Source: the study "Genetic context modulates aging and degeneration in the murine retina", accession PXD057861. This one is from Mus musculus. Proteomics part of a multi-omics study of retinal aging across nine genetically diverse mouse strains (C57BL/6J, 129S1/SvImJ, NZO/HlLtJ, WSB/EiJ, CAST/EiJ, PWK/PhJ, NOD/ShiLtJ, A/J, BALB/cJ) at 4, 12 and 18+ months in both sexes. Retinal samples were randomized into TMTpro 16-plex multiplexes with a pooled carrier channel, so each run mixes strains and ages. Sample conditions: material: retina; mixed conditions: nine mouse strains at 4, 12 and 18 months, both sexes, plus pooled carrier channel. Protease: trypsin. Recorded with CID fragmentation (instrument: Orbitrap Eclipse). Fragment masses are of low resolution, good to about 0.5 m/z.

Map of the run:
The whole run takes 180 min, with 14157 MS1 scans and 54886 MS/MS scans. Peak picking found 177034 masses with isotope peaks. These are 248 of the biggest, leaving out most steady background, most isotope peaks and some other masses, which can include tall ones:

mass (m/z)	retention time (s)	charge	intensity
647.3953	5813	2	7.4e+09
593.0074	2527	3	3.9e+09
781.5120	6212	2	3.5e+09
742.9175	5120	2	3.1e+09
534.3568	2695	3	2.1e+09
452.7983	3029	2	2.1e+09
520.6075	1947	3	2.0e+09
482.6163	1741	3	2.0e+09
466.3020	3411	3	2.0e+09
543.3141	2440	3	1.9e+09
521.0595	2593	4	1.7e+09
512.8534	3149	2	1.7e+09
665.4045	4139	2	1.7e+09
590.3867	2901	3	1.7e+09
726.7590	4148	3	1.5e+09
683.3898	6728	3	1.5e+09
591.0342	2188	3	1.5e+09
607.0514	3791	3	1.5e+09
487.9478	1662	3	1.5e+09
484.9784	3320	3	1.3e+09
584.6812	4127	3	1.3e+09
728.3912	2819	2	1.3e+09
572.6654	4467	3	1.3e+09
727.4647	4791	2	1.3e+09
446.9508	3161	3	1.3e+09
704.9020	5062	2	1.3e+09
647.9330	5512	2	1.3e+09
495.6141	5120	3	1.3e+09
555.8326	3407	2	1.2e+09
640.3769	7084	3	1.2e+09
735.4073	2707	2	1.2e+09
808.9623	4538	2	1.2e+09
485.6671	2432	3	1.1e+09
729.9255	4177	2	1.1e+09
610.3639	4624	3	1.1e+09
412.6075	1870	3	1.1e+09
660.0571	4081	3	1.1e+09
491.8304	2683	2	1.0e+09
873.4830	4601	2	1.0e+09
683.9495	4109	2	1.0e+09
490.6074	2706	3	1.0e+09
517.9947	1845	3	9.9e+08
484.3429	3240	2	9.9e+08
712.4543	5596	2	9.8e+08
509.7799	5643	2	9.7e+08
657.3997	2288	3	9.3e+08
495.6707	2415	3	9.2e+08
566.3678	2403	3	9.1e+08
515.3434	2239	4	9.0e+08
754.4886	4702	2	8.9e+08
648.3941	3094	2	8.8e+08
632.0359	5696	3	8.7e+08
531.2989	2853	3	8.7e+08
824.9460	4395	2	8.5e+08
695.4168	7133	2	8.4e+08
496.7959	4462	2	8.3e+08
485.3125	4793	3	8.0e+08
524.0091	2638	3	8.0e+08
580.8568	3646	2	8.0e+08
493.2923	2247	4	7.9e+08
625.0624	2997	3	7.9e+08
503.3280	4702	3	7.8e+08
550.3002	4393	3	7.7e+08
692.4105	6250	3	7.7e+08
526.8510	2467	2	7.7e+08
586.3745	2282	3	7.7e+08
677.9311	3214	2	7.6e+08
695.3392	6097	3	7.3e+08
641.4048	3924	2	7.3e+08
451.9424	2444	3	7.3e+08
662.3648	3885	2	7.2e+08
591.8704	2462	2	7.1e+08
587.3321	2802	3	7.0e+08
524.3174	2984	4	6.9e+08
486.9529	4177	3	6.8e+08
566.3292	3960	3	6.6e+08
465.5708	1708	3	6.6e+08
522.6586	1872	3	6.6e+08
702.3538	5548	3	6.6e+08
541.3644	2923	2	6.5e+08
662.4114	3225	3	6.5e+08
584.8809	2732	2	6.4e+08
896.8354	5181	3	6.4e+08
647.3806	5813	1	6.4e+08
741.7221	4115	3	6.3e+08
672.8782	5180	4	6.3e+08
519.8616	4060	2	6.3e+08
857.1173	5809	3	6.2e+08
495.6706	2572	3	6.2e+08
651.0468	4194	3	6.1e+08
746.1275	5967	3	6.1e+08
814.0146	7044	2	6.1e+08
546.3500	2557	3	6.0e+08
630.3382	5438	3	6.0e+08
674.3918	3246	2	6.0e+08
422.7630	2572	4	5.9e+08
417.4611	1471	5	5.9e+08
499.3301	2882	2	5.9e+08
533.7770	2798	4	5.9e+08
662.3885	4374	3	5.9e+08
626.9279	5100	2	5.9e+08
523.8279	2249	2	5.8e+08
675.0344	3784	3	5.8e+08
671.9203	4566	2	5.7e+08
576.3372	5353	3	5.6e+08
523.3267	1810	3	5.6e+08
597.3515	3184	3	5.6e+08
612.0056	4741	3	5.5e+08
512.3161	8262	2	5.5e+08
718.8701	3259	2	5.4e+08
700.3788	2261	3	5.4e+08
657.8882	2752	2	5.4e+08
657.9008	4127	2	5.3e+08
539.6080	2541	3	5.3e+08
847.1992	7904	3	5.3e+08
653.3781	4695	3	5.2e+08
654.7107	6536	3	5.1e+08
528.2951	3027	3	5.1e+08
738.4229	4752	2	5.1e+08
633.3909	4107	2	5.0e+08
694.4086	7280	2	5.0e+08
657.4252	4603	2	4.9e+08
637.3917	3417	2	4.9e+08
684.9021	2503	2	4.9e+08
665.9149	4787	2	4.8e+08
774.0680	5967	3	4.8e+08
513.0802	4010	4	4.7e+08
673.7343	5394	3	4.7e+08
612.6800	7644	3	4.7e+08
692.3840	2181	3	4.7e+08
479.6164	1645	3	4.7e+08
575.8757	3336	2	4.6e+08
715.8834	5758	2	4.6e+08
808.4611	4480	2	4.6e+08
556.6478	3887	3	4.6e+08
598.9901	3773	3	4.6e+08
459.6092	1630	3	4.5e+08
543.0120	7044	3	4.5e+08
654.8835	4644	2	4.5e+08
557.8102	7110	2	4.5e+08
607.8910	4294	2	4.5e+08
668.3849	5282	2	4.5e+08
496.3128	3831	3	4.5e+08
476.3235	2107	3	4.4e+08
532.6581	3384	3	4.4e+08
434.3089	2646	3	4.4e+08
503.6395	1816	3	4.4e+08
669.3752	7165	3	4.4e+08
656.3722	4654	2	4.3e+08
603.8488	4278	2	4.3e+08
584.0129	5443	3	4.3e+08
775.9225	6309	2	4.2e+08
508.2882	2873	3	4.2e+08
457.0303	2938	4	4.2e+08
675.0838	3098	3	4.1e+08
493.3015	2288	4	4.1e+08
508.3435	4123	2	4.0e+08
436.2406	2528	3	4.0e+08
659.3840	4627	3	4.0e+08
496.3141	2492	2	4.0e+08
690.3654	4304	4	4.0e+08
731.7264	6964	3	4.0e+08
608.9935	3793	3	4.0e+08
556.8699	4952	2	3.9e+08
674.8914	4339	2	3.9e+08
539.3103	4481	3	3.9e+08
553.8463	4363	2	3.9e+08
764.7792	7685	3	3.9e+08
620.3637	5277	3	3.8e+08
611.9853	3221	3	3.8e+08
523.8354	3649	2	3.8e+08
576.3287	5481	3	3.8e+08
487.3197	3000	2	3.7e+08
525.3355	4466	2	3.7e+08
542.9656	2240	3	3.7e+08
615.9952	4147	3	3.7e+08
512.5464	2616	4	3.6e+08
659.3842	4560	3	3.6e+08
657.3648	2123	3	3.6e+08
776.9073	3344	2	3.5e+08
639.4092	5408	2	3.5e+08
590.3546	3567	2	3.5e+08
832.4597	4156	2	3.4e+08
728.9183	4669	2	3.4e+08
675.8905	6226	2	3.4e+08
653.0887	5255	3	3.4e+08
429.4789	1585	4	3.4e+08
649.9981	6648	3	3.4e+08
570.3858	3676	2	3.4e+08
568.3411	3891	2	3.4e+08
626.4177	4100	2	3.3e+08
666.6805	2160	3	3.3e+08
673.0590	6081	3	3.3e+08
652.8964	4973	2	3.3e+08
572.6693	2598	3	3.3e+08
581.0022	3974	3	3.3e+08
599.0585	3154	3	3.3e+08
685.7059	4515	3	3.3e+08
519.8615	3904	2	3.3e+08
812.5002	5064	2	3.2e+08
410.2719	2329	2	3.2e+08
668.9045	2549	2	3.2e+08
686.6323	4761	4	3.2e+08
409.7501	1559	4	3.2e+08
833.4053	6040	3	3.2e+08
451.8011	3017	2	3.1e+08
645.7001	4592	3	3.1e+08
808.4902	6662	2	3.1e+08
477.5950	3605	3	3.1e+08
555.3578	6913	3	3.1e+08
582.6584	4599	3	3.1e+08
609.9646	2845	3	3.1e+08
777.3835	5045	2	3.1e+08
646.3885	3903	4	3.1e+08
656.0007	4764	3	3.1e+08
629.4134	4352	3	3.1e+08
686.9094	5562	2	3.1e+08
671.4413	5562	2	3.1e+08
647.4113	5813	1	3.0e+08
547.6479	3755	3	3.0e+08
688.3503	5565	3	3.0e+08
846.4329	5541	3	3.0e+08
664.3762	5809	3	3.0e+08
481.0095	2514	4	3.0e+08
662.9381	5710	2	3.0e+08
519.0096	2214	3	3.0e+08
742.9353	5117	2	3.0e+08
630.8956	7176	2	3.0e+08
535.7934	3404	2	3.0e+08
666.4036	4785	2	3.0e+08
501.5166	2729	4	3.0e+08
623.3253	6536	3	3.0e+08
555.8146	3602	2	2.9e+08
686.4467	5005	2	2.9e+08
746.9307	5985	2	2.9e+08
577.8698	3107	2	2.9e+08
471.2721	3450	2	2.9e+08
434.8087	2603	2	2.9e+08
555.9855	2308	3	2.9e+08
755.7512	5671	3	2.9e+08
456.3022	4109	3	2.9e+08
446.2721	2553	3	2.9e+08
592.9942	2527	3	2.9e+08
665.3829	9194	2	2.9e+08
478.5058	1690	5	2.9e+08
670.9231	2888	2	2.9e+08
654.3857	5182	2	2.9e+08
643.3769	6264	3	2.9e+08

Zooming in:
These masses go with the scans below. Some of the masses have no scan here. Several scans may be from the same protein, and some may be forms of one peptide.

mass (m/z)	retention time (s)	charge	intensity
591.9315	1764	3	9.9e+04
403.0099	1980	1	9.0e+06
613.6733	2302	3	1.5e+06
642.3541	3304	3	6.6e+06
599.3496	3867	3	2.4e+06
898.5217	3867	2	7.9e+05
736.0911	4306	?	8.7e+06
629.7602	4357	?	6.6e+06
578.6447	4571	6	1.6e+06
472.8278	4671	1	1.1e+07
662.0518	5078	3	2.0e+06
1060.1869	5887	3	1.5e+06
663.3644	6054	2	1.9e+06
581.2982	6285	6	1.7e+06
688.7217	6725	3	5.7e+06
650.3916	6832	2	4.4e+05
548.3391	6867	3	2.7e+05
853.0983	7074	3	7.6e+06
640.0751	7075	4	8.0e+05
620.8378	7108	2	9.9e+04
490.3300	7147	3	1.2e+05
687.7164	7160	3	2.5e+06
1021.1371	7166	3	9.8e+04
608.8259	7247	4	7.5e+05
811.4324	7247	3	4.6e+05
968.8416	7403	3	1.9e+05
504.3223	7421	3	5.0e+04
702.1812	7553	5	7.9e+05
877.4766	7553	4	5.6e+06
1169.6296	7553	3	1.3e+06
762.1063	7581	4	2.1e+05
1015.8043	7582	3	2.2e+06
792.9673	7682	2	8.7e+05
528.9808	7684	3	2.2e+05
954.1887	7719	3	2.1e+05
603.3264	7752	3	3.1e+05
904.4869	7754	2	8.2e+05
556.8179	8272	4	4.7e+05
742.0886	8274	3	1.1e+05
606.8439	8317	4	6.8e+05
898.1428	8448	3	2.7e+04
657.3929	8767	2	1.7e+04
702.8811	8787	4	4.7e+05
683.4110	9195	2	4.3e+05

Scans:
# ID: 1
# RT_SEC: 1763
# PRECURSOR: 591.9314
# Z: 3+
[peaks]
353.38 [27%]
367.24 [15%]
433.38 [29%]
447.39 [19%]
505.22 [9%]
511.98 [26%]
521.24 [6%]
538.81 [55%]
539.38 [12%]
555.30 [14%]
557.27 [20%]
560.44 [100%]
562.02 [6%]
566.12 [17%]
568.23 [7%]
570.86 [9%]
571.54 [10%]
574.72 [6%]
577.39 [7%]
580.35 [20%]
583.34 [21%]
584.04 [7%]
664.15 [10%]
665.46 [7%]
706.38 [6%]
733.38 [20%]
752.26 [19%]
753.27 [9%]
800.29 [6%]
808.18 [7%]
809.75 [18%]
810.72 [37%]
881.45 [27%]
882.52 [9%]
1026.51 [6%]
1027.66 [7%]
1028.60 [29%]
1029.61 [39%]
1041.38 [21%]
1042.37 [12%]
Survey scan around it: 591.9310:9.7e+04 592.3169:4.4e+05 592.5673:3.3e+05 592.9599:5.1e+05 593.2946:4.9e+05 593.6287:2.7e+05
Best candidate: [TMTpro]-QYHC[Carbamidomethyl]ESC[Carbamidomethyl]GIC[Carbamidomethyl]R
Match probability: 99%
Source protein: RING finger and CHY zinc finger domain-containing protein 1 (Rchy1, Q9CR50)
Peak identities: y4 505.22, y5 665.46, y6 752.26, y7 881.45, y8 1041.38, y8++ 521.24, b1 433.38, b3 733.38, b3++ 367.24, b4++ 447.39, b5++ 511.98, b6++ 555.30, b8++ 664.15, b10++ 800.29, a2 568.23, y6 M+1 753.27, y7 M+1 882.52, y8 M+1 1042.37

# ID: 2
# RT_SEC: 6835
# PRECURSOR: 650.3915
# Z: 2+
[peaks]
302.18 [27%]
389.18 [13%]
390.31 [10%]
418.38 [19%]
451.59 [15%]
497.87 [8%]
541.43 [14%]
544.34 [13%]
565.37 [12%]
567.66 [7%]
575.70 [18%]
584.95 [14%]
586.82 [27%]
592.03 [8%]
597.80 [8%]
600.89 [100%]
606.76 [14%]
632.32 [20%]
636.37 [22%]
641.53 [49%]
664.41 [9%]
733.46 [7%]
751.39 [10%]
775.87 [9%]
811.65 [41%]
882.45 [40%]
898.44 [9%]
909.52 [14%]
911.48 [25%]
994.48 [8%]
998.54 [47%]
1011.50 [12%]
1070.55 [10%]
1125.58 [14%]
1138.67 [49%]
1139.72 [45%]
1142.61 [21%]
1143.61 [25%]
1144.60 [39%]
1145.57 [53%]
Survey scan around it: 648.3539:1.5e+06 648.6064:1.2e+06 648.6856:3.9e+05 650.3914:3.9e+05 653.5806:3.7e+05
Best candidate: [TMTpro]-LFVSFLNR
Match probability: 99%
Source protein: Sphingomyelin phosphodiesterase 4 (Smpd4, Q6ZPR5)
Peak identities: y7 882.45, b1 418.38, b2 565.37, b3 664.41, b4 751.39, b5 898.44, b6 1011.50, b7 1125.58, b4-H2O 733.46, y5 or a3 636.37, precursor-H2O++ 641.53

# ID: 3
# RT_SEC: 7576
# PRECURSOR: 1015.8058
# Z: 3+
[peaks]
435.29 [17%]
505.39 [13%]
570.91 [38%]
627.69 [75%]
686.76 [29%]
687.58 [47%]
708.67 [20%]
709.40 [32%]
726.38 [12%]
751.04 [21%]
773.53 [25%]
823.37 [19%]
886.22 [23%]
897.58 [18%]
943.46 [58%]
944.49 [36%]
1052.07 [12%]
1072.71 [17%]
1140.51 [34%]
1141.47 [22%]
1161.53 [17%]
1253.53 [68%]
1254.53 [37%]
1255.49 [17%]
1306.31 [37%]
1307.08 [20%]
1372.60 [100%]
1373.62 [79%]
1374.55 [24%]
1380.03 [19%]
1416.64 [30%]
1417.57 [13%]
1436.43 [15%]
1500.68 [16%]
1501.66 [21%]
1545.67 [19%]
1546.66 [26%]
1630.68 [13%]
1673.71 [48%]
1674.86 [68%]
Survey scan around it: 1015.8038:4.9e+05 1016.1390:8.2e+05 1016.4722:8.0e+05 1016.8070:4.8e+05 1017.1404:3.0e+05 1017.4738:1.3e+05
Best candidate: [TMTpro]-VDSGC[Carbamidomethyl]WMLYEQPNFAGC[Carbamidomethyl]QYFLR
Match probability: 99%
Source protein: Gamma-crystallin F (Crygf, Q9CXV3) (or a close relative)
Peak identities: y3 435.29, y5 726.38, y7 943.46, y9 1161.53, y11 1372.60, y11++ 686.76, y12 1500.68, y12++ 751.04, b5 823.37, b6++ 505.39, b7 1140.51, b7++ 570.91, b8 1253.53, b9 1416.64, b10 1545.67, b10++ 773.53, b11 1673.71, b15++ 1052.07, b19++ 1306.31, b20++ 1380.03, b21++ 1436.43, b12++ or y6 886.22, y7 M+1 944.49, b7 M+1 1141.47, b8 M+1 1254.53, y11 M+1 1373.62, b9 M+1 1417.57

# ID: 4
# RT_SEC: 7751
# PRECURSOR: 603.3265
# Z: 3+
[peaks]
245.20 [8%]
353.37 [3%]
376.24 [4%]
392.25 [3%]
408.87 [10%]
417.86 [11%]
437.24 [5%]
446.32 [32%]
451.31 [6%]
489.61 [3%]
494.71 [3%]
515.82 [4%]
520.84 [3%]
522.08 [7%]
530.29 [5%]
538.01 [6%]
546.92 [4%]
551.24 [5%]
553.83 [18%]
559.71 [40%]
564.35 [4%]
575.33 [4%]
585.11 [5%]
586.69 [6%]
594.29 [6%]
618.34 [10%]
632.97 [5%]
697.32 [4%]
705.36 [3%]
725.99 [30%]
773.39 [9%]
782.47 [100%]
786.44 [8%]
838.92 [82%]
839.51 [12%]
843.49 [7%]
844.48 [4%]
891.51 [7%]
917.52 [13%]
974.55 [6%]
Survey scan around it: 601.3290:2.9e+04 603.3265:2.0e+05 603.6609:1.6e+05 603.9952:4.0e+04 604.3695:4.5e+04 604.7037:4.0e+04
Best candidate: [TMTpro]-SPESEGPIYEGLIL
Match probability: 90%
Source protein: Vacuolar protein sorting-associated protein 35 (Vps35, Q9EQH3)
Peak identities: y2 245.20, y8 917.52, y9 974.55, b1 392.25, b3 618.34, b4 705.36, b5++ 417.86, b6 891.51, b6++ 446.32, b7++ 494.71, b8++ 551.24, b9++ 632.97, b10++ 697.32, b11++ 725.99, b12++ 782.47, b13++ 838.92, b12-H2O++ 773.39

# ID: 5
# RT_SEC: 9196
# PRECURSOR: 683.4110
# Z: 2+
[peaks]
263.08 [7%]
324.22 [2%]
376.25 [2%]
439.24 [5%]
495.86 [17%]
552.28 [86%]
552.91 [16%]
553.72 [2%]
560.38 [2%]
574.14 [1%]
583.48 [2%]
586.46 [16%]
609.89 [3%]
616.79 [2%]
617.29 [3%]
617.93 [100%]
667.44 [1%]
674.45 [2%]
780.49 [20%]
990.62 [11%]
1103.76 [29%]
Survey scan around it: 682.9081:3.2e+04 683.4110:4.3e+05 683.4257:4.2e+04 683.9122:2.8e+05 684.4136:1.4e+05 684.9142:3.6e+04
Best candidate: [TMTpro]-TFNLPLLML
Match probability: 99%
Source protein: Histone deacetylase 2 (Hdac2, P70288)
Peak identities: y2 263.08, y3 376.25, y5 586.46, b3 667.44, b4 780.49, b6 990.62, b7 1103.76

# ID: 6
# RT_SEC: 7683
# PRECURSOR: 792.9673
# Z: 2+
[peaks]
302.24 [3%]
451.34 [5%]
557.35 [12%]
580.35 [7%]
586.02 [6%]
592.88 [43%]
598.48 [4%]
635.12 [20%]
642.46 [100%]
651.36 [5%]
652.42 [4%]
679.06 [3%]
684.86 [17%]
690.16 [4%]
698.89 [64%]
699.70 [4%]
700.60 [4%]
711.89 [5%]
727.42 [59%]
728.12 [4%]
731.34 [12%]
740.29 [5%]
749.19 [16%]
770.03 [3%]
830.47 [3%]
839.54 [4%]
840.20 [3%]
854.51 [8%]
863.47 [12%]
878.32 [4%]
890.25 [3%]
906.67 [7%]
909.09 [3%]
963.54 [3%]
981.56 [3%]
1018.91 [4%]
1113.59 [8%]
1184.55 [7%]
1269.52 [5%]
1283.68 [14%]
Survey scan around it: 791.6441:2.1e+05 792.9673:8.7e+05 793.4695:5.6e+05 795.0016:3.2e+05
Best candidate: [TMTpro]-AVQQPDGLAVLGI
Match probability: 85%
Source protein: Carbonic anhydrase 2 (Ca2, P00920)
Peak identities: y3 302.24, y7 642.46, y9 854.51, b4 731.34, b8 1113.59, b9 1184.55, b10 1283.68

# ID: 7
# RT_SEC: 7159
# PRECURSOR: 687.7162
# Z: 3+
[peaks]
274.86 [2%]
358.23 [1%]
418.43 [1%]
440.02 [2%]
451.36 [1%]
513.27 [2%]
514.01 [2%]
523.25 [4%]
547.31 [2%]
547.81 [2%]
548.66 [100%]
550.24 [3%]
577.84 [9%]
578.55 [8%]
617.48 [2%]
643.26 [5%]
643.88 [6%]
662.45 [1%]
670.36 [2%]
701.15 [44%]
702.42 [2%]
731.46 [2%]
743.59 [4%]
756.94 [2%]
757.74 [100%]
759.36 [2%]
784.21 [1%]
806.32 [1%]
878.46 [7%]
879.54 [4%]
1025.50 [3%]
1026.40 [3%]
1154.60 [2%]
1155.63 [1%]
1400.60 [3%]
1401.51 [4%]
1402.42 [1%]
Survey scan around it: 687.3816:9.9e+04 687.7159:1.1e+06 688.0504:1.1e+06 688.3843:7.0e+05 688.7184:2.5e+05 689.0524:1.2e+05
Best candidate: [TMTpro]-LQANFFEMDIPK[TMTpro]
Match probability: 99%
Source protein: Protein argonaute-2 (Ago2, Q8CJG0)
Peak identities: y2 548.66, b4 731.46, b5 878.46, b6 1025.50, b7 1154.60, b7++ 577.84, b9 1400.60, b9++ 701.15, b10++ 757.74, b5 M+1 879.54, b7 M+1 1155.63

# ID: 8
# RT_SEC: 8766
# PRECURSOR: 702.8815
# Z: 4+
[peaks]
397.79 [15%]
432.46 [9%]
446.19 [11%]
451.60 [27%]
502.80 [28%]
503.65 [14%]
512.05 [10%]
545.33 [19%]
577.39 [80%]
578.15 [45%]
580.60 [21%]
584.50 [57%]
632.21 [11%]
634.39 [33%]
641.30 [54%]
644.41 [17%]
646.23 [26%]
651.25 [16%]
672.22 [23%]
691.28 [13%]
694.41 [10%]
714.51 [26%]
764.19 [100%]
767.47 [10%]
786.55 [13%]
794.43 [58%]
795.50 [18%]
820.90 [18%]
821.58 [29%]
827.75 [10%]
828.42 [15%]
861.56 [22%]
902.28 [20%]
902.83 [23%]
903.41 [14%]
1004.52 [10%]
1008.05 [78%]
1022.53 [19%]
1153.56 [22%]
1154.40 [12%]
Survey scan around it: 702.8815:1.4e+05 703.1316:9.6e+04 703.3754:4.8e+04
Best candidate: [TMTpro]-TDLC[Carbamidomethyl]PIYIFVQPPSLDVLEQR as its M+1 isotope
Match probability: 99%
Source protein: Guanylate kinase (Guk1, Q64520)
Peak identities: y4 545.33, y5 644.41, y10 1153.56, y10++ 577.39, y11++ 641.30, y12++ 691.28, y14++ 820.90, y15++ 902.83, y17++ 1008.05, b3 634.39, b4 794.43, b6 1004.52, b7++ 584.50, b11++ 828.42, b10++ or y13++ 764.19, b4 M+1 795.50, y10 M+1 1154.40

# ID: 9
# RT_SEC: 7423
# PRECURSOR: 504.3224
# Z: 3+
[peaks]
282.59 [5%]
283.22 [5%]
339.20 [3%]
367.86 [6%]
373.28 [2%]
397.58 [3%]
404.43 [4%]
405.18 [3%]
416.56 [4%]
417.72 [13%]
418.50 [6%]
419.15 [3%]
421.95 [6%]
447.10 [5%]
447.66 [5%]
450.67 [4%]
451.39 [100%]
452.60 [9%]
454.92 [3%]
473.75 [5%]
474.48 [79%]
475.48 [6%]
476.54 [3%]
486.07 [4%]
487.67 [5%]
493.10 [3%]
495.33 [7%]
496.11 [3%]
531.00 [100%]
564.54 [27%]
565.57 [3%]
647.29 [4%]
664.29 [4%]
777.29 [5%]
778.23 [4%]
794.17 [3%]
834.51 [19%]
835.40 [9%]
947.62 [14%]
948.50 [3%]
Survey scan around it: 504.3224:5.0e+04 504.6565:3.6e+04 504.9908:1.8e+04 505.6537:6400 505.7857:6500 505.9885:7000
Best candidate: [TMTpro]-MEVLGLLK[TMTpro]
Match probability: 95%
Source protein: Thromboxane-A synthase (Tbxas1, P36423)
Peak identities: y1 451.39, y2 564.54, y4++ 367.86, b3 664.29, b5 834.51, b5++ 417.72, b6 947.62, b6++ 474.48, b7++ 531.00, y2 M+1 565.57, b5 M+1 835.40, b6 M+1 948.50

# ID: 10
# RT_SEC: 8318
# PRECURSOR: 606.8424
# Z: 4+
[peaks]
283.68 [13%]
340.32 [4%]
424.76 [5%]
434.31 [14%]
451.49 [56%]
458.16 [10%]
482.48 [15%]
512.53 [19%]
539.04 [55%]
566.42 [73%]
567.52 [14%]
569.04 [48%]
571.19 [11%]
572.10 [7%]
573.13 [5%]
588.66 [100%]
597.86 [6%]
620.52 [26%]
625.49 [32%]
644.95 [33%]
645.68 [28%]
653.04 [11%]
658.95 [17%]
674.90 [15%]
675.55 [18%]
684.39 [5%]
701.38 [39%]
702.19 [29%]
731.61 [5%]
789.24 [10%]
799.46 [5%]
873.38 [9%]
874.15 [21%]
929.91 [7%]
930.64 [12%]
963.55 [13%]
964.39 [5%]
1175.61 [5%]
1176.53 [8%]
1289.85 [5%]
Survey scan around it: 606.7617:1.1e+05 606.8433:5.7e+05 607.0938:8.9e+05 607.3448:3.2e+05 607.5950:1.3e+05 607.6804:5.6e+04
Best candidate: [TMTpro]-EPGLFDLVIINDDLDK[TMTpro]
Match probability: 99%
Source protein: Guanylate kinase (Guk1, Q64520)
Peak identities: y1 451.49, y2 566.42, y2++ 283.68, y3++ 340.32, y6++ 512.53, y7++ 569.04, y8++ 625.49, y9++ 674.90, y10++ 731.61, y11++ 789.24, b1 434.31, b5++ 424.76, b6 963.55, b6++ 482.48, b7++ 539.04, b8 1175.61, b8++ 588.66, b9++ 644.95, b13++ 873.38, b14++ 929.91, b4 or b10++ 701.38, y2 M+1 567.52, b6 M+1 964.39

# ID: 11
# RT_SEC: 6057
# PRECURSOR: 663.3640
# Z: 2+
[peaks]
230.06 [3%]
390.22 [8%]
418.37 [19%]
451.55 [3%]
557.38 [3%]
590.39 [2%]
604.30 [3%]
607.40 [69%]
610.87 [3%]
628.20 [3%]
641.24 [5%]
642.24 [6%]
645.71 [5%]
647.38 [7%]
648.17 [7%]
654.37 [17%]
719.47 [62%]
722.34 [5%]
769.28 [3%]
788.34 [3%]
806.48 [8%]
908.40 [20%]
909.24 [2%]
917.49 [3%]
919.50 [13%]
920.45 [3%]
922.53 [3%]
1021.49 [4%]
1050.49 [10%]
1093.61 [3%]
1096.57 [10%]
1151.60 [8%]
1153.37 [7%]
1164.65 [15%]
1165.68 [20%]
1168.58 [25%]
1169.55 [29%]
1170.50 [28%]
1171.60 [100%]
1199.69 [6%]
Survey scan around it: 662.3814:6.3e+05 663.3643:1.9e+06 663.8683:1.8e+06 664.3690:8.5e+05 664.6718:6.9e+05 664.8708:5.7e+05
Best candidate: [TMTpro]-LWDSIMTR
Match probability: 99%
Source protein: Spliceosome associated factor 3, U4/U6 recycling protein (Sart3, Q9JLI8)
Peak identities: y5 607.40, y6 722.34, y7 908.40, b1 418.37, b2 604.30, b3 719.47, b4 806.48, b5 919.50, b6 1050.49, b7 1151.60, y5-NH3 590.39, b4-H2O 788.34, precursor-H2O++ 654.37, y7 M+1 909.24, b5 M+1 920.45

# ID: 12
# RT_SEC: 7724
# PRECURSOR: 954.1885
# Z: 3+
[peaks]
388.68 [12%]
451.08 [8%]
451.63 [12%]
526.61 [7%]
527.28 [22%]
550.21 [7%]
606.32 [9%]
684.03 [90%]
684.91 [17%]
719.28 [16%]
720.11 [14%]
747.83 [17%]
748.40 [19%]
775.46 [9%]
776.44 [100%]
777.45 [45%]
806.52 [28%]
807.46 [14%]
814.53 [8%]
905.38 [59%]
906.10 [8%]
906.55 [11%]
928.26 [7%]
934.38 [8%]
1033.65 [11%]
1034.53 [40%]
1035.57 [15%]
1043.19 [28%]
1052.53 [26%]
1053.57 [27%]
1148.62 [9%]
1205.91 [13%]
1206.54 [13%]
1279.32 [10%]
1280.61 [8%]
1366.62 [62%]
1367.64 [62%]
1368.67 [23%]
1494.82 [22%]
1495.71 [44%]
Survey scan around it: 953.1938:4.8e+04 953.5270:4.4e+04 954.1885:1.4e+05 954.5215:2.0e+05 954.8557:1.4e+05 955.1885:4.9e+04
Best candidate: [TMTpro]-DSVTVFVSNLPYSIEEPEVK[TMTpro]
Match probability: 90%
Source protein: Spliceosome associated factor 3, U4/U6 recycling protein (Sart3, Q9JLI8)
Peak identities: y1 451.08, y2 550.21, y4 776.44, y4++ 388.68, y6 1034.53, y10 1494.82, y10++ 748.40, b3 606.32, b5 806.52, b7 1052.53, b7++ 526.61, b10 1366.62, b10++ 684.03, b16++ 1043.19, b19++ 1205.91, y5 or y13++ 905.38, y4 M+1 777.45, b5 M+1 807.46, y6 M+1 1035.57, b10 M+1 1367.64

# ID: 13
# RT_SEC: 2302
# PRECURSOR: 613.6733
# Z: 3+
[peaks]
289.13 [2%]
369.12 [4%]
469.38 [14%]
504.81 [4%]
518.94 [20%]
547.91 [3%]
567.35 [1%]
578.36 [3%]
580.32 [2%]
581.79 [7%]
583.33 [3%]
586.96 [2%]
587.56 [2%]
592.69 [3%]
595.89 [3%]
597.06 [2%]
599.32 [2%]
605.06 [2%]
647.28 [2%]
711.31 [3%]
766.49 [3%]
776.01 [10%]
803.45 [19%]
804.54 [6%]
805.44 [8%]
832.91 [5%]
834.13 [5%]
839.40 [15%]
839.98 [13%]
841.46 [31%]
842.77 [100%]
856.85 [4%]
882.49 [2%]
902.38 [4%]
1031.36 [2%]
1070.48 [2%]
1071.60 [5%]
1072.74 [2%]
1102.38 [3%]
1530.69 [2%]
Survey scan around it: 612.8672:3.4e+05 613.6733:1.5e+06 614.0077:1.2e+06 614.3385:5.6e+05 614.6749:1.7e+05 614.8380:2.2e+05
Best candidate: [TMTpro]-K[TMTpro]AEVPC[Carbamidomethyl]GAEGGR
Match probability: 99%
Source protein: Coiled-coil domain-containing protein 177 (Ccdc177, Q3UHB8)
Peak identities: y3 289.13, y8 803.45, y9 902.38, y10 1031.36, y11 1102.38, b1++ 369.12, b3++ 469.38, b4++ 518.94, b6++ 647.28, b8++ 711.31, b9++ 776.01, b11++ 832.91

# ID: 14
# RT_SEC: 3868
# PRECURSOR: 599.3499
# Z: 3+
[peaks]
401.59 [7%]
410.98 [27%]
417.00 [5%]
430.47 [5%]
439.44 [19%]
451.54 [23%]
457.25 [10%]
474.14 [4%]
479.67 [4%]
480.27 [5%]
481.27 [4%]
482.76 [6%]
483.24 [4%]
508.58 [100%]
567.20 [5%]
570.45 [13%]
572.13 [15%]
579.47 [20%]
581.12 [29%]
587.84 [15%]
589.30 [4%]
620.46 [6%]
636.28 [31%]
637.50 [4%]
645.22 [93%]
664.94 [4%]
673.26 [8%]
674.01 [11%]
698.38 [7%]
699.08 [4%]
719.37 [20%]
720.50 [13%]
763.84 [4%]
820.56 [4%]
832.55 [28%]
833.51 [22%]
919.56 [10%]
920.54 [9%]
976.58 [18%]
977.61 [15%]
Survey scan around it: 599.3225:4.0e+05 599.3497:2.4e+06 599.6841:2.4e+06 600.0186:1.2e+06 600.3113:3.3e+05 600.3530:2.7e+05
Best candidate: [Acetyl]-AGPRPVVLSGPSGAGK[TMTpro]
Match probability: 99%
Source protein: Guanylate kinase (Guk1, Q64520)
Peak identities: y2 508.58, y3 579.47, y4 636.28, y6 820.56, y6++ 410.98, y7++ 439.44, y8++ 482.76, b6 620.46, b7 719.37, b8 832.55, b8++ 417.00, b9 919.56, b10 976.58, b12++ 581.12, b14++ 645.22, b12-H2O++ 572.13, y1 or b9-H2O++ 451.54

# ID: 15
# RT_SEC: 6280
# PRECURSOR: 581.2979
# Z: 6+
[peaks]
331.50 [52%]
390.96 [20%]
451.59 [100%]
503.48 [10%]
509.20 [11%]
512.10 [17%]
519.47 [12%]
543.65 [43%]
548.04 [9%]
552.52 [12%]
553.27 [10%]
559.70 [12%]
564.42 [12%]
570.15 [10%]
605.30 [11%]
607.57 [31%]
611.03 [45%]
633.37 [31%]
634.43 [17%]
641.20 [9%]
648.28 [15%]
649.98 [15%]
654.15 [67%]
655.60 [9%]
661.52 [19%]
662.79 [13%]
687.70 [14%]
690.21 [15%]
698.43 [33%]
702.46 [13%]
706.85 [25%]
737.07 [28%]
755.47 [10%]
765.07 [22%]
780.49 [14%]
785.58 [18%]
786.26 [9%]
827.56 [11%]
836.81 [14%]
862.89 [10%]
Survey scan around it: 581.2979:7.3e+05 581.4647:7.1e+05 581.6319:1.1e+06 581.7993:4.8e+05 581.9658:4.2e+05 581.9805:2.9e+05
Best candidate: [TMTpro]-TLNFNEEGDAEEAMVDNWRPAQPLK[TMTpro]
Match probability: 90%
Source protein: Carbonic anhydrase 2 (Ca2, P00920)
Peak identities: y1 451.59, y2 564.42, y3 661.52, y3++ 331.50, y10++ 765.07, y13+++ 611.03, y14+++ 654.15, b2 519.47, b3 633.37, b4 780.49, b12++ 827.56, b13++ 862.89, b3 M+1 634.43

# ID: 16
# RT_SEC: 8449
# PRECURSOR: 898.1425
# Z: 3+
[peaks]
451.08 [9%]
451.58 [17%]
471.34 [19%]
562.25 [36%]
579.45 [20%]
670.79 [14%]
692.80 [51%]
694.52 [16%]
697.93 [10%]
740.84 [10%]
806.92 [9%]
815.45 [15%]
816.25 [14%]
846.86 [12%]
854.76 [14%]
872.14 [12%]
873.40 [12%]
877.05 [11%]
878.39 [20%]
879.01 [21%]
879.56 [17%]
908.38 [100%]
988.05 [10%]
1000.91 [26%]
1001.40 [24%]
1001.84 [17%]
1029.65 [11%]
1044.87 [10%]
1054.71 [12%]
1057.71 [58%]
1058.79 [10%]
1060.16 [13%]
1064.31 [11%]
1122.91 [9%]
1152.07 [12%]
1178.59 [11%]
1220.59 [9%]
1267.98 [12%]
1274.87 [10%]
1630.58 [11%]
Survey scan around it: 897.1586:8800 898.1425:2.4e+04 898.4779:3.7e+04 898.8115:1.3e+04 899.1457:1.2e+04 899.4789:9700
Best candidate: [TMTpro]-VESSFSSDMLQDLAWLQK[TMTpro]
Match probability: 90%
Source protein: E3 ubiquitin-protein ligase SHPRH (Shprh, Q7TPQ3)
Peak identities: y1 451.58, y2 579.45, y3 692.80, y4 879.01, b5 854.76, b9 1274.87, b10++ 694.52, b14++ 908.38, b15++ 1001.40, b16++ 1057.71, y6-H2O 1044.87

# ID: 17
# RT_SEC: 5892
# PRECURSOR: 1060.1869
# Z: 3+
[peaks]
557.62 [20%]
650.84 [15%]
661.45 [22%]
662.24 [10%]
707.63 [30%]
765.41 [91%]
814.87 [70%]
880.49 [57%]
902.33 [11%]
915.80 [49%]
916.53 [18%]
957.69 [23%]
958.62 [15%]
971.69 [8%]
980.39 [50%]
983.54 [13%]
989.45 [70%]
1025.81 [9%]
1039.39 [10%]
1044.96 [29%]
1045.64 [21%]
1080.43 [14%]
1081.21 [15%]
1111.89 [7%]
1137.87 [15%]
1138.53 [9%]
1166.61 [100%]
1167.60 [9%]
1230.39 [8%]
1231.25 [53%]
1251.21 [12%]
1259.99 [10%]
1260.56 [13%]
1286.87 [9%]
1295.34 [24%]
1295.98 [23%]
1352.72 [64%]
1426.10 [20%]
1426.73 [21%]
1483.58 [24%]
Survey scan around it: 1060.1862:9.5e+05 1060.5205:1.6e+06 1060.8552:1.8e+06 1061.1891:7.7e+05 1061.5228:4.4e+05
Best candidate: TLNFNEEGDAEEAMVDNWRPAQPLK[TMTpro]
Match probability: 99%
Source protein: Carbonic anhydrase 2 (Ca2, P00920)
Peak identities: y3 661.45, y6 957.69, y7++ 557.62, y9++ 707.63, y10++ 765.41, y13++ 915.80, y14++ 980.39, y15++ 1044.96, y16++ 1080.43, y17++ 1137.87, y19++ 1230.39, y20++ 1295.34, y22++ 1426.10, b19++ 1111.89, b22++ 1259.99, y11++ or y19-H2O+++ 814.87, y6 M+1 958.62

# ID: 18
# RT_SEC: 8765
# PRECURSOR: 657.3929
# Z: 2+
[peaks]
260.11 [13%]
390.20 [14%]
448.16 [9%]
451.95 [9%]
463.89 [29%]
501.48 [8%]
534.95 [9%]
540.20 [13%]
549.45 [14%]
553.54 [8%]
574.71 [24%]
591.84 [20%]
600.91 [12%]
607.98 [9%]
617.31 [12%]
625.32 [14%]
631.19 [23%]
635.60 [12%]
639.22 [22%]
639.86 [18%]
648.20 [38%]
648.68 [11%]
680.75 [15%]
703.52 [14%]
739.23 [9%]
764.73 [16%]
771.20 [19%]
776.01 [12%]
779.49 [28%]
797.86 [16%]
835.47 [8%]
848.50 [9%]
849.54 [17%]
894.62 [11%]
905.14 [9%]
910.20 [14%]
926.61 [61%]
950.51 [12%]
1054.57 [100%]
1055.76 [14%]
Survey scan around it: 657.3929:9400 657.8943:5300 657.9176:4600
Best candidate: [TMTpro]-TFLLFQQL
Match probability: 98%
Source protein: Signal transducer and activator of transcription 1 (Stat1, P42225)
Peak identities: y2 260.11, b4 779.49, b5 926.61, b6 1054.57, b6 M+1 1055.76

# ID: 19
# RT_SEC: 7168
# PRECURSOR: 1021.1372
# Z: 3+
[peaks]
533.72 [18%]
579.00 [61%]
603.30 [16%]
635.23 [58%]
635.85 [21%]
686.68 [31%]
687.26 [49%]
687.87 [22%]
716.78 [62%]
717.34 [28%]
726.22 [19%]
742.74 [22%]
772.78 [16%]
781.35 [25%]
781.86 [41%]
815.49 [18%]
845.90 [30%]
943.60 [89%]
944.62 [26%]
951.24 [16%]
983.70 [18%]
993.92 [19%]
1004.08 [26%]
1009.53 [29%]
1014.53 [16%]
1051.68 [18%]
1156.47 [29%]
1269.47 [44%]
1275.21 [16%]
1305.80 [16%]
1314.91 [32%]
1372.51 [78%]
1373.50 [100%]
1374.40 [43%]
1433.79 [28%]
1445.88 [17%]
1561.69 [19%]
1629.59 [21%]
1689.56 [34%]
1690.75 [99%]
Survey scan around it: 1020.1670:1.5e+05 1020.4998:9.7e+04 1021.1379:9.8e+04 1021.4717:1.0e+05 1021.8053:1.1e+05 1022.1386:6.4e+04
Against scan 3, the neutral mass is about 15.99 Da heavier. Recurring here: that scan's y5, y7, y11 and y11++. Moved by the same mass, divided by the ion's charge: scan 3's b7 to 1156.47, b8 to 1269.47, b10 to 1561.69, b10++ to 781.35, b11 to 1689.56.
Best candidate: [TMTpro]-VDSGC[Carbamidomethyl]WM[Oxidation]LYEQPNFAGC[Carbamidomethyl]QYFLR
Match probability: 90%
Source protein: Gamma-crystallin F (Crygf, Q9CXV3) (or a close relative)
Peak identities: y5 726.22, y7 943.60, y8 1014.53, y11 1372.51, y11++ 687.26, y13 1629.59, y13++ 815.49, b6 1009.53, b7 1156.47, b8 1269.47, b9++ 716.78, b10 1561.69, b10++ 781.35, b11 1689.56, b13++ 951.24, b8++ or a4 635.23, y7 M+1 944.62

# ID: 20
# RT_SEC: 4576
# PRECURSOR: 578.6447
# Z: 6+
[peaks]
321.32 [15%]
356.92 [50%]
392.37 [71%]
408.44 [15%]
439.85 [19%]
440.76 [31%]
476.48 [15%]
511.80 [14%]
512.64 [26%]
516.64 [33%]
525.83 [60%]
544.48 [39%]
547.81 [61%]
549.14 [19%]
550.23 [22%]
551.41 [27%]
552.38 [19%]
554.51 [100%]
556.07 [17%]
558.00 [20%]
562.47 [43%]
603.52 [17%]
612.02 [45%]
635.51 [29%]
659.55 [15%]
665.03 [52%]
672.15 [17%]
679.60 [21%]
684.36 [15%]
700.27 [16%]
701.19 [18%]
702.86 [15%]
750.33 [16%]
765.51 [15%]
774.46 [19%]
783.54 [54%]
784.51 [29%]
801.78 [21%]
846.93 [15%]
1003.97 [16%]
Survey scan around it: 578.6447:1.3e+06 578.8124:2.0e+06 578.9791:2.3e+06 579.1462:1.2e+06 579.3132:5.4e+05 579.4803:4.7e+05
Best candidate: [TMTpro]-APAPAAPAAAEPQAEAPAAAASSEQSVAVK[TMTpro]E
Match probability: 60%
Source protein: Brain acid soluble protein 1 (Basp1, Q91XV3), if the peptide is right
Peak identities: y3 679.60, y4 750.33, b3 544.48, b6 783.54, b6-H2O 765.51, a3 516.64, b6 M+1 784.51

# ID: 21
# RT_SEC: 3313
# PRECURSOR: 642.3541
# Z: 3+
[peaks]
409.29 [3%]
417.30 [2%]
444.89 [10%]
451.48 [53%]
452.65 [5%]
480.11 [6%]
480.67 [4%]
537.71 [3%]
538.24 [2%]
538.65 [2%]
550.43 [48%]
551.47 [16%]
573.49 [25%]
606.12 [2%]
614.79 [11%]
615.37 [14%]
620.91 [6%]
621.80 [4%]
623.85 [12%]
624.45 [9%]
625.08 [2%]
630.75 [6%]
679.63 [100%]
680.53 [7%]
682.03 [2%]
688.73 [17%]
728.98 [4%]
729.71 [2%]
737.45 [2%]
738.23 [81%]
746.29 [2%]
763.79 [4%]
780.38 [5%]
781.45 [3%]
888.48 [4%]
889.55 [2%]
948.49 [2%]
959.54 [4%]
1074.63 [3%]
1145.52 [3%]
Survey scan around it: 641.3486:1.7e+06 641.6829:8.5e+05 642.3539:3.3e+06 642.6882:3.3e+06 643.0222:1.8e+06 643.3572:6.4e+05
Best candidate: [TMTpro]-SEPQAAADATEVK[TMTpro]
Match probability: 99%
Source protein: Brain acid soluble protein 1 (Basp1, Q91XV3)
Peak identities: y1 451.48, y2 550.43, y3 679.63, y4 780.38, b6 888.48, b6++ 444.89, b7 959.54, b8 1074.63, b8++ 537.71, b9 1145.52, b9++ 573.49, b10++ 623.85, b11++ 688.73, b12++ 738.23, b10-H2O++ 614.79, b12-H2O++ 728.98, y1 M+1 452.65, y2 M+1 551.47, y3 M+1 680.53, y4 M+1 781.45, b6 M+1 889.55

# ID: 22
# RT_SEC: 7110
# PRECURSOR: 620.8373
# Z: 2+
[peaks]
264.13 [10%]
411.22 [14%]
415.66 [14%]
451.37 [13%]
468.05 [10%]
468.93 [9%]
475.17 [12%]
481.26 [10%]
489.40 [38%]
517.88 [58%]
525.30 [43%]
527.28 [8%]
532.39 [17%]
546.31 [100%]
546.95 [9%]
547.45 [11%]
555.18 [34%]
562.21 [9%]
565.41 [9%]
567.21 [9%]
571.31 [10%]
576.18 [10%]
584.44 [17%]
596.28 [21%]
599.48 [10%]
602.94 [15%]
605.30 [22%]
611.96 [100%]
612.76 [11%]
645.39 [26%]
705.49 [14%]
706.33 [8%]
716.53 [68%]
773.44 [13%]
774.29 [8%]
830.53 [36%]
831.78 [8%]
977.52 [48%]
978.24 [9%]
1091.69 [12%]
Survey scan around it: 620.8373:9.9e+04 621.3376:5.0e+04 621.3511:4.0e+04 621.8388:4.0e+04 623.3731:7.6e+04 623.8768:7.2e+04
Best candidate: [TMTpro]-NLLAGGFGGM
Match probability: 99%
Source protein: Mitochondrial carnitine/acylcarnitine carrier protein (Slc25a20, Q9Z2Z6)
Peak identities: y3 264.13, y4 411.22, y6 525.30, y7 596.28, b2 532.39, b3 645.39, b4 716.53, b5 773.44, b6 830.53, b7 977.52, b9 1091.69, precursor-H2O++ 611.96

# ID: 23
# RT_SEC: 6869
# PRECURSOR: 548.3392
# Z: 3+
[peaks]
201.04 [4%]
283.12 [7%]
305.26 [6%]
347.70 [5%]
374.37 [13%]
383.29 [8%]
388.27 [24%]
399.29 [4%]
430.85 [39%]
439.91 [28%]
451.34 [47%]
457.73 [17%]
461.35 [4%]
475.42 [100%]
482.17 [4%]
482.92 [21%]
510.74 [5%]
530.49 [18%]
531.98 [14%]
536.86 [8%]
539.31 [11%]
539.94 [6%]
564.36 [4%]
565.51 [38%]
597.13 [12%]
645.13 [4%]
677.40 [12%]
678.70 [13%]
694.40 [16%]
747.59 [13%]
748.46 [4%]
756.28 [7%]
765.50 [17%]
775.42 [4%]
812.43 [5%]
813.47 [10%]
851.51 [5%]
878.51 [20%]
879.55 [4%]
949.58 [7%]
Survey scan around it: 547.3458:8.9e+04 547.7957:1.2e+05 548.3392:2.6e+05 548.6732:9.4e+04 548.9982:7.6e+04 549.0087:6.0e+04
Best candidate: [TMTpro]-FLLSLAENK[TMTpro]
Match probability: 99%
Source protein: C-Maf-inducing protein (Cmip, Q9D486)
Peak identities: y1 451.34, y3 694.40, y3++ 347.70, b6 949.58, b6++ 475.42, b8++ 597.13, y3-NH3 677.40, b4-H2O++ or y4-H2O++ 374.37, b5-H2O++ or y5-H2O++ 430.85, y5++ or b5++ 439.91, y2 or b2 565.51, y4 or b4 765.50, y5 or b5 878.51

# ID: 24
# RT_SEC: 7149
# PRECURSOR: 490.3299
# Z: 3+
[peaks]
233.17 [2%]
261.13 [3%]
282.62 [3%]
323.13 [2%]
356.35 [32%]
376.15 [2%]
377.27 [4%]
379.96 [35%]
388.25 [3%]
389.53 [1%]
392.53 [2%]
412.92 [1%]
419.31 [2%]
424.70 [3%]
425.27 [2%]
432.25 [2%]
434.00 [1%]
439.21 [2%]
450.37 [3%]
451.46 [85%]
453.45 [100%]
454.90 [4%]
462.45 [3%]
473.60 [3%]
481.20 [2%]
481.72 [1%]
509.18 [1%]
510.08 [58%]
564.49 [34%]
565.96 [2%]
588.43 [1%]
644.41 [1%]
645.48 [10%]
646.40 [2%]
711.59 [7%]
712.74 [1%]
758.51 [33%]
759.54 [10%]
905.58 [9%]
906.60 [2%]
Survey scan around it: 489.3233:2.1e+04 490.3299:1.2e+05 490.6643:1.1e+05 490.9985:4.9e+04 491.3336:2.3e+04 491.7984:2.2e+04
Best candidate: [TMTpro]-AVLGIFLK[TMTpro]
Match probability: 99%
Source protein: Carbonic anhydrase 2 (Ca2, P00920)
Peak identities: y1 451.46, y2 564.49, y3 711.59, y3++ 356.35, b3 588.43, b4 645.48, b5 758.51, b5++ 379.96, b6 905.58, b6++ 453.45, b7++ 510.08, b4 M+1 646.40, y3 M+1 712.74, b5 M+1 759.54, b6 M+1 906.60

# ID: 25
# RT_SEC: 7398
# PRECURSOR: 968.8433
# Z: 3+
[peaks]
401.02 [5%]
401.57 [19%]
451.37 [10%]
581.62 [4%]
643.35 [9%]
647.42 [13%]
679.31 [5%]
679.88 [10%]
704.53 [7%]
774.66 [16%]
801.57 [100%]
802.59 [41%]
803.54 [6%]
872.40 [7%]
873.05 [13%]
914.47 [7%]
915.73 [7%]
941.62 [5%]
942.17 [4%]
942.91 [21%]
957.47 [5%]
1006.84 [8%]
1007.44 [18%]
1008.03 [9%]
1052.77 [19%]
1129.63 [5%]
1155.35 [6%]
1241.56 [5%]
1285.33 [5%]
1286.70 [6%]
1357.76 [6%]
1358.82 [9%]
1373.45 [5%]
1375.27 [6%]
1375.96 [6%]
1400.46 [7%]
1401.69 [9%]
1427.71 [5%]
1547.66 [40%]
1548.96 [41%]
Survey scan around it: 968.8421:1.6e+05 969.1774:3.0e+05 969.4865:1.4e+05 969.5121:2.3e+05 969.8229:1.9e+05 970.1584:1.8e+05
Best candidate: [TMTpro]-LQAEDYNFDFPVSC[Carbamidomethyl]LPGPVK[TMTpro]
Match probability: 90%
Source protein: Sphingomyelin phosphodiesterase 4 (Smpd4, Q6ZPR5)
Peak identities: y1 451.37, y3 647.42, y4 704.53, y5 801.57, y5++ 401.57, y6 914.47, y8++ 581.62, y10 1357.76, y10++ 679.88, b8++ 643.35, b9 1400.46, b10 1547.66, b10++ 774.66, b12++ 872.40, b15++ 1052.77, b17++ 1129.63, b6-NH3 1007.44, y5 M+1 802.59

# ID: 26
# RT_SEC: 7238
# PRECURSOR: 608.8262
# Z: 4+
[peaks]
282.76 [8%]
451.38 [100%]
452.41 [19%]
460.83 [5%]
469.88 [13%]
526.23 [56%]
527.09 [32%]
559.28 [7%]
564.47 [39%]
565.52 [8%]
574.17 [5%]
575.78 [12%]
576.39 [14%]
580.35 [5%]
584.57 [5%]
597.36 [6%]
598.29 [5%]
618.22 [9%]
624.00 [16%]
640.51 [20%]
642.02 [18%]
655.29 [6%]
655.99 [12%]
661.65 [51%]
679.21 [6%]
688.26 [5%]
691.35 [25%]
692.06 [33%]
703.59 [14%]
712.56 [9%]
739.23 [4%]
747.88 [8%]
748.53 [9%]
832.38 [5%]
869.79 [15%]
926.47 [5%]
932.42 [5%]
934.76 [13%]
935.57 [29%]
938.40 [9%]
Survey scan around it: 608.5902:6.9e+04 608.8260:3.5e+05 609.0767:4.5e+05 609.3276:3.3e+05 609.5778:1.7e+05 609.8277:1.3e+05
Best candidate: [TMTpro]-MGFPSNIVDSAAENMIK[TMTpro]
Match probability: 99%
Source protein: Succinate--CoA ligase [ADP-forming] subunit beta, mitochondrial (Sucla2, Q9Z2I9)
Peak identities: y1 451.38, y2 564.47, y2++ 282.76, y8++ 584.57, y9++ 642.02, y10++ 691.35, b3 640.51, b11++ 712.56, b14++ 869.79, b11-H2O++ 703.59, y5++ or b6++ 469.88, y11++ or b12++ 747.88, b6 or y5 938.40, y1 M+1 452.41, y2 M+1 565.52

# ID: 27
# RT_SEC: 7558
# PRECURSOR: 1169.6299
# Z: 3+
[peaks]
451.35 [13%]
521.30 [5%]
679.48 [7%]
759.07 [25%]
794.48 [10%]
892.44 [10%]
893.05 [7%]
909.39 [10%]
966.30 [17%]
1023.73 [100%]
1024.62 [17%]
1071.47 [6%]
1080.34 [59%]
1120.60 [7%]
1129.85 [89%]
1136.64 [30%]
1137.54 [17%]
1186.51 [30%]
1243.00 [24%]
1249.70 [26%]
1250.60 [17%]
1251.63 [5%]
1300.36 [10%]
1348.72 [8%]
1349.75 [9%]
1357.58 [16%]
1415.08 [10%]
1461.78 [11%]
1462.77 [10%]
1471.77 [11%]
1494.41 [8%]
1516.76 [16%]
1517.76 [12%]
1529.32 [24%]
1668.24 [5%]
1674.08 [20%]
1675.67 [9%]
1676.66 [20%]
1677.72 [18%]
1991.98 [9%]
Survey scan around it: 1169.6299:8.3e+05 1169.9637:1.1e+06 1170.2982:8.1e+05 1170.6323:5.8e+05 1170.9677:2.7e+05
Compared with scan 10, the neutral mass is about 1082.53 Da heavier. The peaks in common include that scan's y1. Moved by the same mass, divided by the ion's charge: scan 10's b1 to 1516.76 (b8 here), b5++ to 966.30 (b12++ here), b6++ to 1023.73 (b13++ here), b7++ to 1080.34 (b14++ here), b8++ to 1129.85 (b15++ here).
Best candidate: [TMTpro]-TDMESSK[TMTpro]EPGLFDLVIINDDLDK[TMTpro]
Match probability: 99%
Source protein: Guanylate kinase (Guk1, Q64520)
Peak identities: y1 451.35, y3 679.48, y4 794.48, y5 909.39, y7 1136.64, y8 1249.70, y9 1348.72, y10 1461.78, b2 521.30, b8 1516.76, b8++ 759.07, b12++ 966.30, b13++ 1023.73, b14++ 1080.34, b15++ 1129.85, b16++ 1186.51, b17++ 1243.00, b19++ 1357.58, b20++ 1415.08, b21++ 1471.77, b15-H2O++ 1120.60, y5-NH3 or b11++ 892.44, y7 M+1 1137.54, y8 M+1 1250.60, y10 M+1 1462.77, b8 M+1 1517.76

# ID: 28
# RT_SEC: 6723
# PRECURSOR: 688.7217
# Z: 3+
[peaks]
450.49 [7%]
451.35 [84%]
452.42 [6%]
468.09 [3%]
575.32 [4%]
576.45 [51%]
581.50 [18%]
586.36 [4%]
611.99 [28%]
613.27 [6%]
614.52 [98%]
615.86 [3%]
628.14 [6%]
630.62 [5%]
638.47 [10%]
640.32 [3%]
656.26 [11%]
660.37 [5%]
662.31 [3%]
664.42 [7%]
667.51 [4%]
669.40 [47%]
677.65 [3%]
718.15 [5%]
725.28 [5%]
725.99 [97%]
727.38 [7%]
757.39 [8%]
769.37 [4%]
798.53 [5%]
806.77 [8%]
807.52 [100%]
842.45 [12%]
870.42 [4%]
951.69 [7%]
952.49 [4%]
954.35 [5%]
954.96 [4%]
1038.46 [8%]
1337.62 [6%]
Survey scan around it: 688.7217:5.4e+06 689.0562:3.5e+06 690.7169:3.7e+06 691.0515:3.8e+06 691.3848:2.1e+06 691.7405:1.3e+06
Best candidate: no peptide assigned

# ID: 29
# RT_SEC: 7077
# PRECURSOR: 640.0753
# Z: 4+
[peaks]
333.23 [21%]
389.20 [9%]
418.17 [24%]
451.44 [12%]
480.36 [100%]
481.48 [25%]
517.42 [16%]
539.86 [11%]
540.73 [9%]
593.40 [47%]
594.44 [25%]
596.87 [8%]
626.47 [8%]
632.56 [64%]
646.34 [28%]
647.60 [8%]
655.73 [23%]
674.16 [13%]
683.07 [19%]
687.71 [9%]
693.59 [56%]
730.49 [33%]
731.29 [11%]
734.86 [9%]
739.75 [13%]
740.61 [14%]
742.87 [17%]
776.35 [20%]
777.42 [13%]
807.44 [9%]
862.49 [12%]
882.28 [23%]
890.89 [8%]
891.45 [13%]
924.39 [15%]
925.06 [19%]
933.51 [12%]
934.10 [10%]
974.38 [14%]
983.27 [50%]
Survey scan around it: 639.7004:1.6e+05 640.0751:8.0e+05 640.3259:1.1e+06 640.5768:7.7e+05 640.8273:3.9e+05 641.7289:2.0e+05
Best candidate: [TMTpro]-IVEMGDENATLDGTDVLFTGR
Match probability: 99%
Source protein: Putative hydrolase DDAH2 (Ddah2, Q99LD8)
Peak identities: y3 333.23, y4 480.36, y5 593.40, y7 807.44, y14++ 740.61, y16++ 862.49, y17++ 890.89, b2 517.42, b3 646.34, b8++ 596.87, b9++ 632.56, b10++ 683.07, b11++ 739.75, b15++ 933.51, b16++ 983.27, b11-H2O++ 730.49, y4 M+1 481.48

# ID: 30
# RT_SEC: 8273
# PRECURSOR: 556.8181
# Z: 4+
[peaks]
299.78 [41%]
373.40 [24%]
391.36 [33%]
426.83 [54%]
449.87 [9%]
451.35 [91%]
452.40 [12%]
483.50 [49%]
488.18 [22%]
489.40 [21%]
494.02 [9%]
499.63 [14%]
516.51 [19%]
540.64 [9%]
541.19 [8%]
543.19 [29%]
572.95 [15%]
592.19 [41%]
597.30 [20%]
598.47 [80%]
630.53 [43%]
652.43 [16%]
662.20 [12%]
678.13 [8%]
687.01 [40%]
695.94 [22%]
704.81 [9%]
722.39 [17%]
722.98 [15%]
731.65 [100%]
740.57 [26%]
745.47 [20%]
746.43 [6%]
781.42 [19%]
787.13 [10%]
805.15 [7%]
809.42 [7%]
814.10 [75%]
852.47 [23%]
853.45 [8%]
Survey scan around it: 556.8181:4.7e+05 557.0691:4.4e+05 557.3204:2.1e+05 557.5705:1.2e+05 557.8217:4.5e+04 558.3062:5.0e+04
Best candidate: [TMTpro]-ALYEALDLQSAFFK[TMTpro]
Match probability: 99%
Source protein: Farnesyl pyrophosphate synthase (Fdps, Q920E5)
Peak identities: y1 451.35, y2 598.47, y2++ 299.78, y3 745.47, y3++ 373.40, y6++ 516.51, y7++ 572.95, y8++ 630.53, y9++ 687.01, y10++ 722.39, y11++ 787.13, b3 652.43, b4 781.42, b5 852.47, b6++ 483.50, b8++ 597.30, b10++ 704.81, b11++ 740.57, b12++ 814.10, y9-H2O++ 678.13, b10-H2O++ 695.94, b11-H2O++ 731.65, b12-H2O++ 805.15, y1 M+1 452.40, y3 M+1 746.43, b5 M+1 853.45

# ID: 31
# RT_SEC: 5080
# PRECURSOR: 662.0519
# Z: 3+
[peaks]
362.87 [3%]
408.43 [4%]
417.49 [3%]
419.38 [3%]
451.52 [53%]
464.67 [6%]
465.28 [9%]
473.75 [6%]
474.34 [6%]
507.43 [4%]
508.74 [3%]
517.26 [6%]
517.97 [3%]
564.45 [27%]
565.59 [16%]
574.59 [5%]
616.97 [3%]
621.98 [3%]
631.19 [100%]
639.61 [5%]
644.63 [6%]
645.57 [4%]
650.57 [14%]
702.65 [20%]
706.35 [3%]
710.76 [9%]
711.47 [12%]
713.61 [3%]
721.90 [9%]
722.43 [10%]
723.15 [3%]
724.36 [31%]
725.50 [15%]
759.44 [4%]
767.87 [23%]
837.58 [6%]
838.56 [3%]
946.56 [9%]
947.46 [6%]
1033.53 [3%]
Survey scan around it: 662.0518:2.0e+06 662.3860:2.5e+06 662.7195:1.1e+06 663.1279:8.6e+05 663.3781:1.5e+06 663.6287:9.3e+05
Best candidate: [TMTpro]-TTPQTLSNLC[Carbamidomethyl]LK[TMTpro]
Match probability: 99%
Source protein: Protein argonaute-2 (Ago2, Q8CJG0)
Peak identities: y1 451.52, y2 564.45, y3 724.36, y3++ 362.87, y4 837.58, y4++ 419.38, b2 507.43, b6 946.56, b6++ 473.75, b7 1033.53, b7++ 517.26, b8++ 574.59, b9++ 631.19, b10++ 710.76, b11++ 767.87, b9-H2O++ 621.98, y3 M+1 725.50, y4 M+1 838.56, b6 M+1 947.46

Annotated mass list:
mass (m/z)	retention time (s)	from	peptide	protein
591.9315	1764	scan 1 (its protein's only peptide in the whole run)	[TMTpro]-QYHC[Carbamidomethyl]ESC[Carbamidomethyl]GIC[Carbamidomethyl]R	Rchy1 (rests on one peptide)
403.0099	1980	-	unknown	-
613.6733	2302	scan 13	[TMTpro]-K[TMTpro]AEVPC[Carbamidomethyl]GAEGGR	Ccdc177
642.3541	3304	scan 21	[TMTpro]-SEPQAAADATEVK[TMTpro]	Basp1
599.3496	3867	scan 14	[Acetyl]-AGPRPVVLSGPSGAGK[TMTpro]	Guk1
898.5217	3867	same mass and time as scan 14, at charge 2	[Acetyl]-AGPRPVVLSGPSGAGK[TMTpro]	Guk1
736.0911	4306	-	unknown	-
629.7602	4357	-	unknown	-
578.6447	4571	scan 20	[TMTpro]-APAPAAPAAAEPQAEAPAAAASSEQSVAVK[TMTpro]E (uncertain)	Basp1, if the peptide is right
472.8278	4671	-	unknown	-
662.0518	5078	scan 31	[TMTpro]-TTPQTLSNLC[Carbamidomethyl]LK[TMTpro]	Ago2
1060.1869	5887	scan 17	TLNFNEEGDAEEAMVDNWRPAQPLK[TMTpro]	Ca2
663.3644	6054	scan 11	[TMTpro]-LWDSIMTR	Sart3
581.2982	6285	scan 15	[TMTpro]-TLNFNEEGDAEEAMVDNWRPAQPLK[TMTpro]	Ca2
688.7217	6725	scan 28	unknown	-
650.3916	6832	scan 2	[TMTpro]-LFVSFLNR	Smpd4
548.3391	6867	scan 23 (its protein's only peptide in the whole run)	[TMTpro]-FLLSLAENK[TMTpro]	Cmip (rests on one peptide)
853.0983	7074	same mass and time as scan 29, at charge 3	[TMTpro]-IVEMGDENATLDGTDVLFTGR	Ddah2
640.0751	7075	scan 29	[TMTpro]-IVEMGDENATLDGTDVLFTGR	Ddah2
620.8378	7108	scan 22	[TMTpro]-NLLAGGFGGM	Slc25a20
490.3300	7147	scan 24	[TMTpro]-AVLGIFLK[TMTpro]	Ca2
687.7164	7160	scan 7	[TMTpro]-LQANFFEMDIPK[TMTpro]	Ago2
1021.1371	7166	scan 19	[TMTpro]-VDSGC[Carbamidomethyl]WM[Oxidation]LYEQPNFAGC[Carbamidomethyl]QYFLR	Crygf (or a close relative)
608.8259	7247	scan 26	[TMTpro]-MGFPSNIVDSAAENMIK[TMTpro]	Sucla2
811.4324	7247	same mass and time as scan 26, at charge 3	[TMTpro]-MGFPSNIVDSAAENMIK[TMTpro]	Sucla2
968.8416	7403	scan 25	[TMTpro]-LQAEDYNFDFPVSC[Carbamidomethyl]LPGPVK[TMTpro]	Smpd4
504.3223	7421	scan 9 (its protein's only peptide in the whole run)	[TMTpro]-MEVLGLLK[TMTpro]	Tbxas1 (rests on one peptide)
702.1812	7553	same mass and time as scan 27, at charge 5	[TMTpro]-TDMESSK[TMTpro]EPGLFDLVIINDDLDK[TMTpro]	Guk1
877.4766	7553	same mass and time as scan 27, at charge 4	[TMTpro]-TDMESSK[TMTpro]EPGLFDLVIINDDLDK[TMTpro]	Guk1
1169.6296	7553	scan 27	[TMTpro]-TDMESSK[TMTpro]EPGLFDLVIINDDLDK[TMTpro]	Guk1
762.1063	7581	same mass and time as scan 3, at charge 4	[TMTpro]-VDSGC[Carbamidomethyl]WMLYEQPNFAGC[Carbamidomethyl]QYFLR	Crygf (or a close relative)
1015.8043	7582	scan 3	[TMTpro]-VDSGC[Carbamidomethyl]WMLYEQPNFAGC[Carbamidomethyl]QYFLR	Crygf (or a close relative)
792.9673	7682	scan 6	[TMTpro]-AVQQPDGLAVLGI	Ca2
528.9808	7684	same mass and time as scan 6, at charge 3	[TMTpro]-AVQQPDGLAVLGI	Ca2
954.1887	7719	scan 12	[TMTpro]-DSVTVFVSNLPYSIEEPEVK[TMTpro]	Sart3
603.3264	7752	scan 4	[TMTpro]-SPESEGPIYEGLIL	Vps35
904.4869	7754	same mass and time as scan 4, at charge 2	[TMTpro]-SPESEGPIYEGLIL	Vps35
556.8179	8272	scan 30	[TMTpro]-ALYEALDLQSAFFK[TMTpro]	Fdps
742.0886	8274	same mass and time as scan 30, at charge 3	[TMTpro]-ALYEALDLQSAFFK[TMTpro]	Fdps
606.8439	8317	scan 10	[TMTpro]-EPGLFDLVIINDDLDK[TMTpro]	Guk1
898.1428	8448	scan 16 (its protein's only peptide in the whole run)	[TMTpro]-VESSFSSDMLQDLAWLQK[TMTpro]	Shprh (rests on one peptide)
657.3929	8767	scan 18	[TMTpro]-TFLLFQQL	Stat1
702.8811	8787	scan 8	[TMTpro]-TDLC[Carbamidomethyl]PIYIFVQPPSLDVLEQR as its M+1 isotope	Guk1
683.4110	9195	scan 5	[TMTpro]-TFNLPLLML	Hdac2

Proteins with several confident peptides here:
- Scans 2 and 25: 2 peptides of Sphingomyelin phosphodiesterase 4 (Smpd4, Q6ZPR5). These scans cover residues 100-119 and 443-450 of its 823 residues.
- Scans 6, 15, 17 and 24: 3 peptides of Carbonic anhydrase 2 (Ca2, P00920). These scans cover residues 133-148 and 227-251 of its 260 residues.
- Scans 7 and 31: 2 peptides of Protein argonaute-2 (Ago2, Q8CJG0). These scans cover residues 41-52 and 556-567 of its 860 residues.
- Scans 8, 10, 14 and 27: 4 peptides of Guanylate kinase (Guk1, Q64520). These scans cover residues 2-17, 113-133 and 154-176 of its 198 residues.
- Scans 11 and 12: 2 peptides of Spliceosome associated factor 3, U4/U6 recycling protein (Sart3, Q9JLI8). These scans cover residues 496-503 and 702-721 of its 962 residues.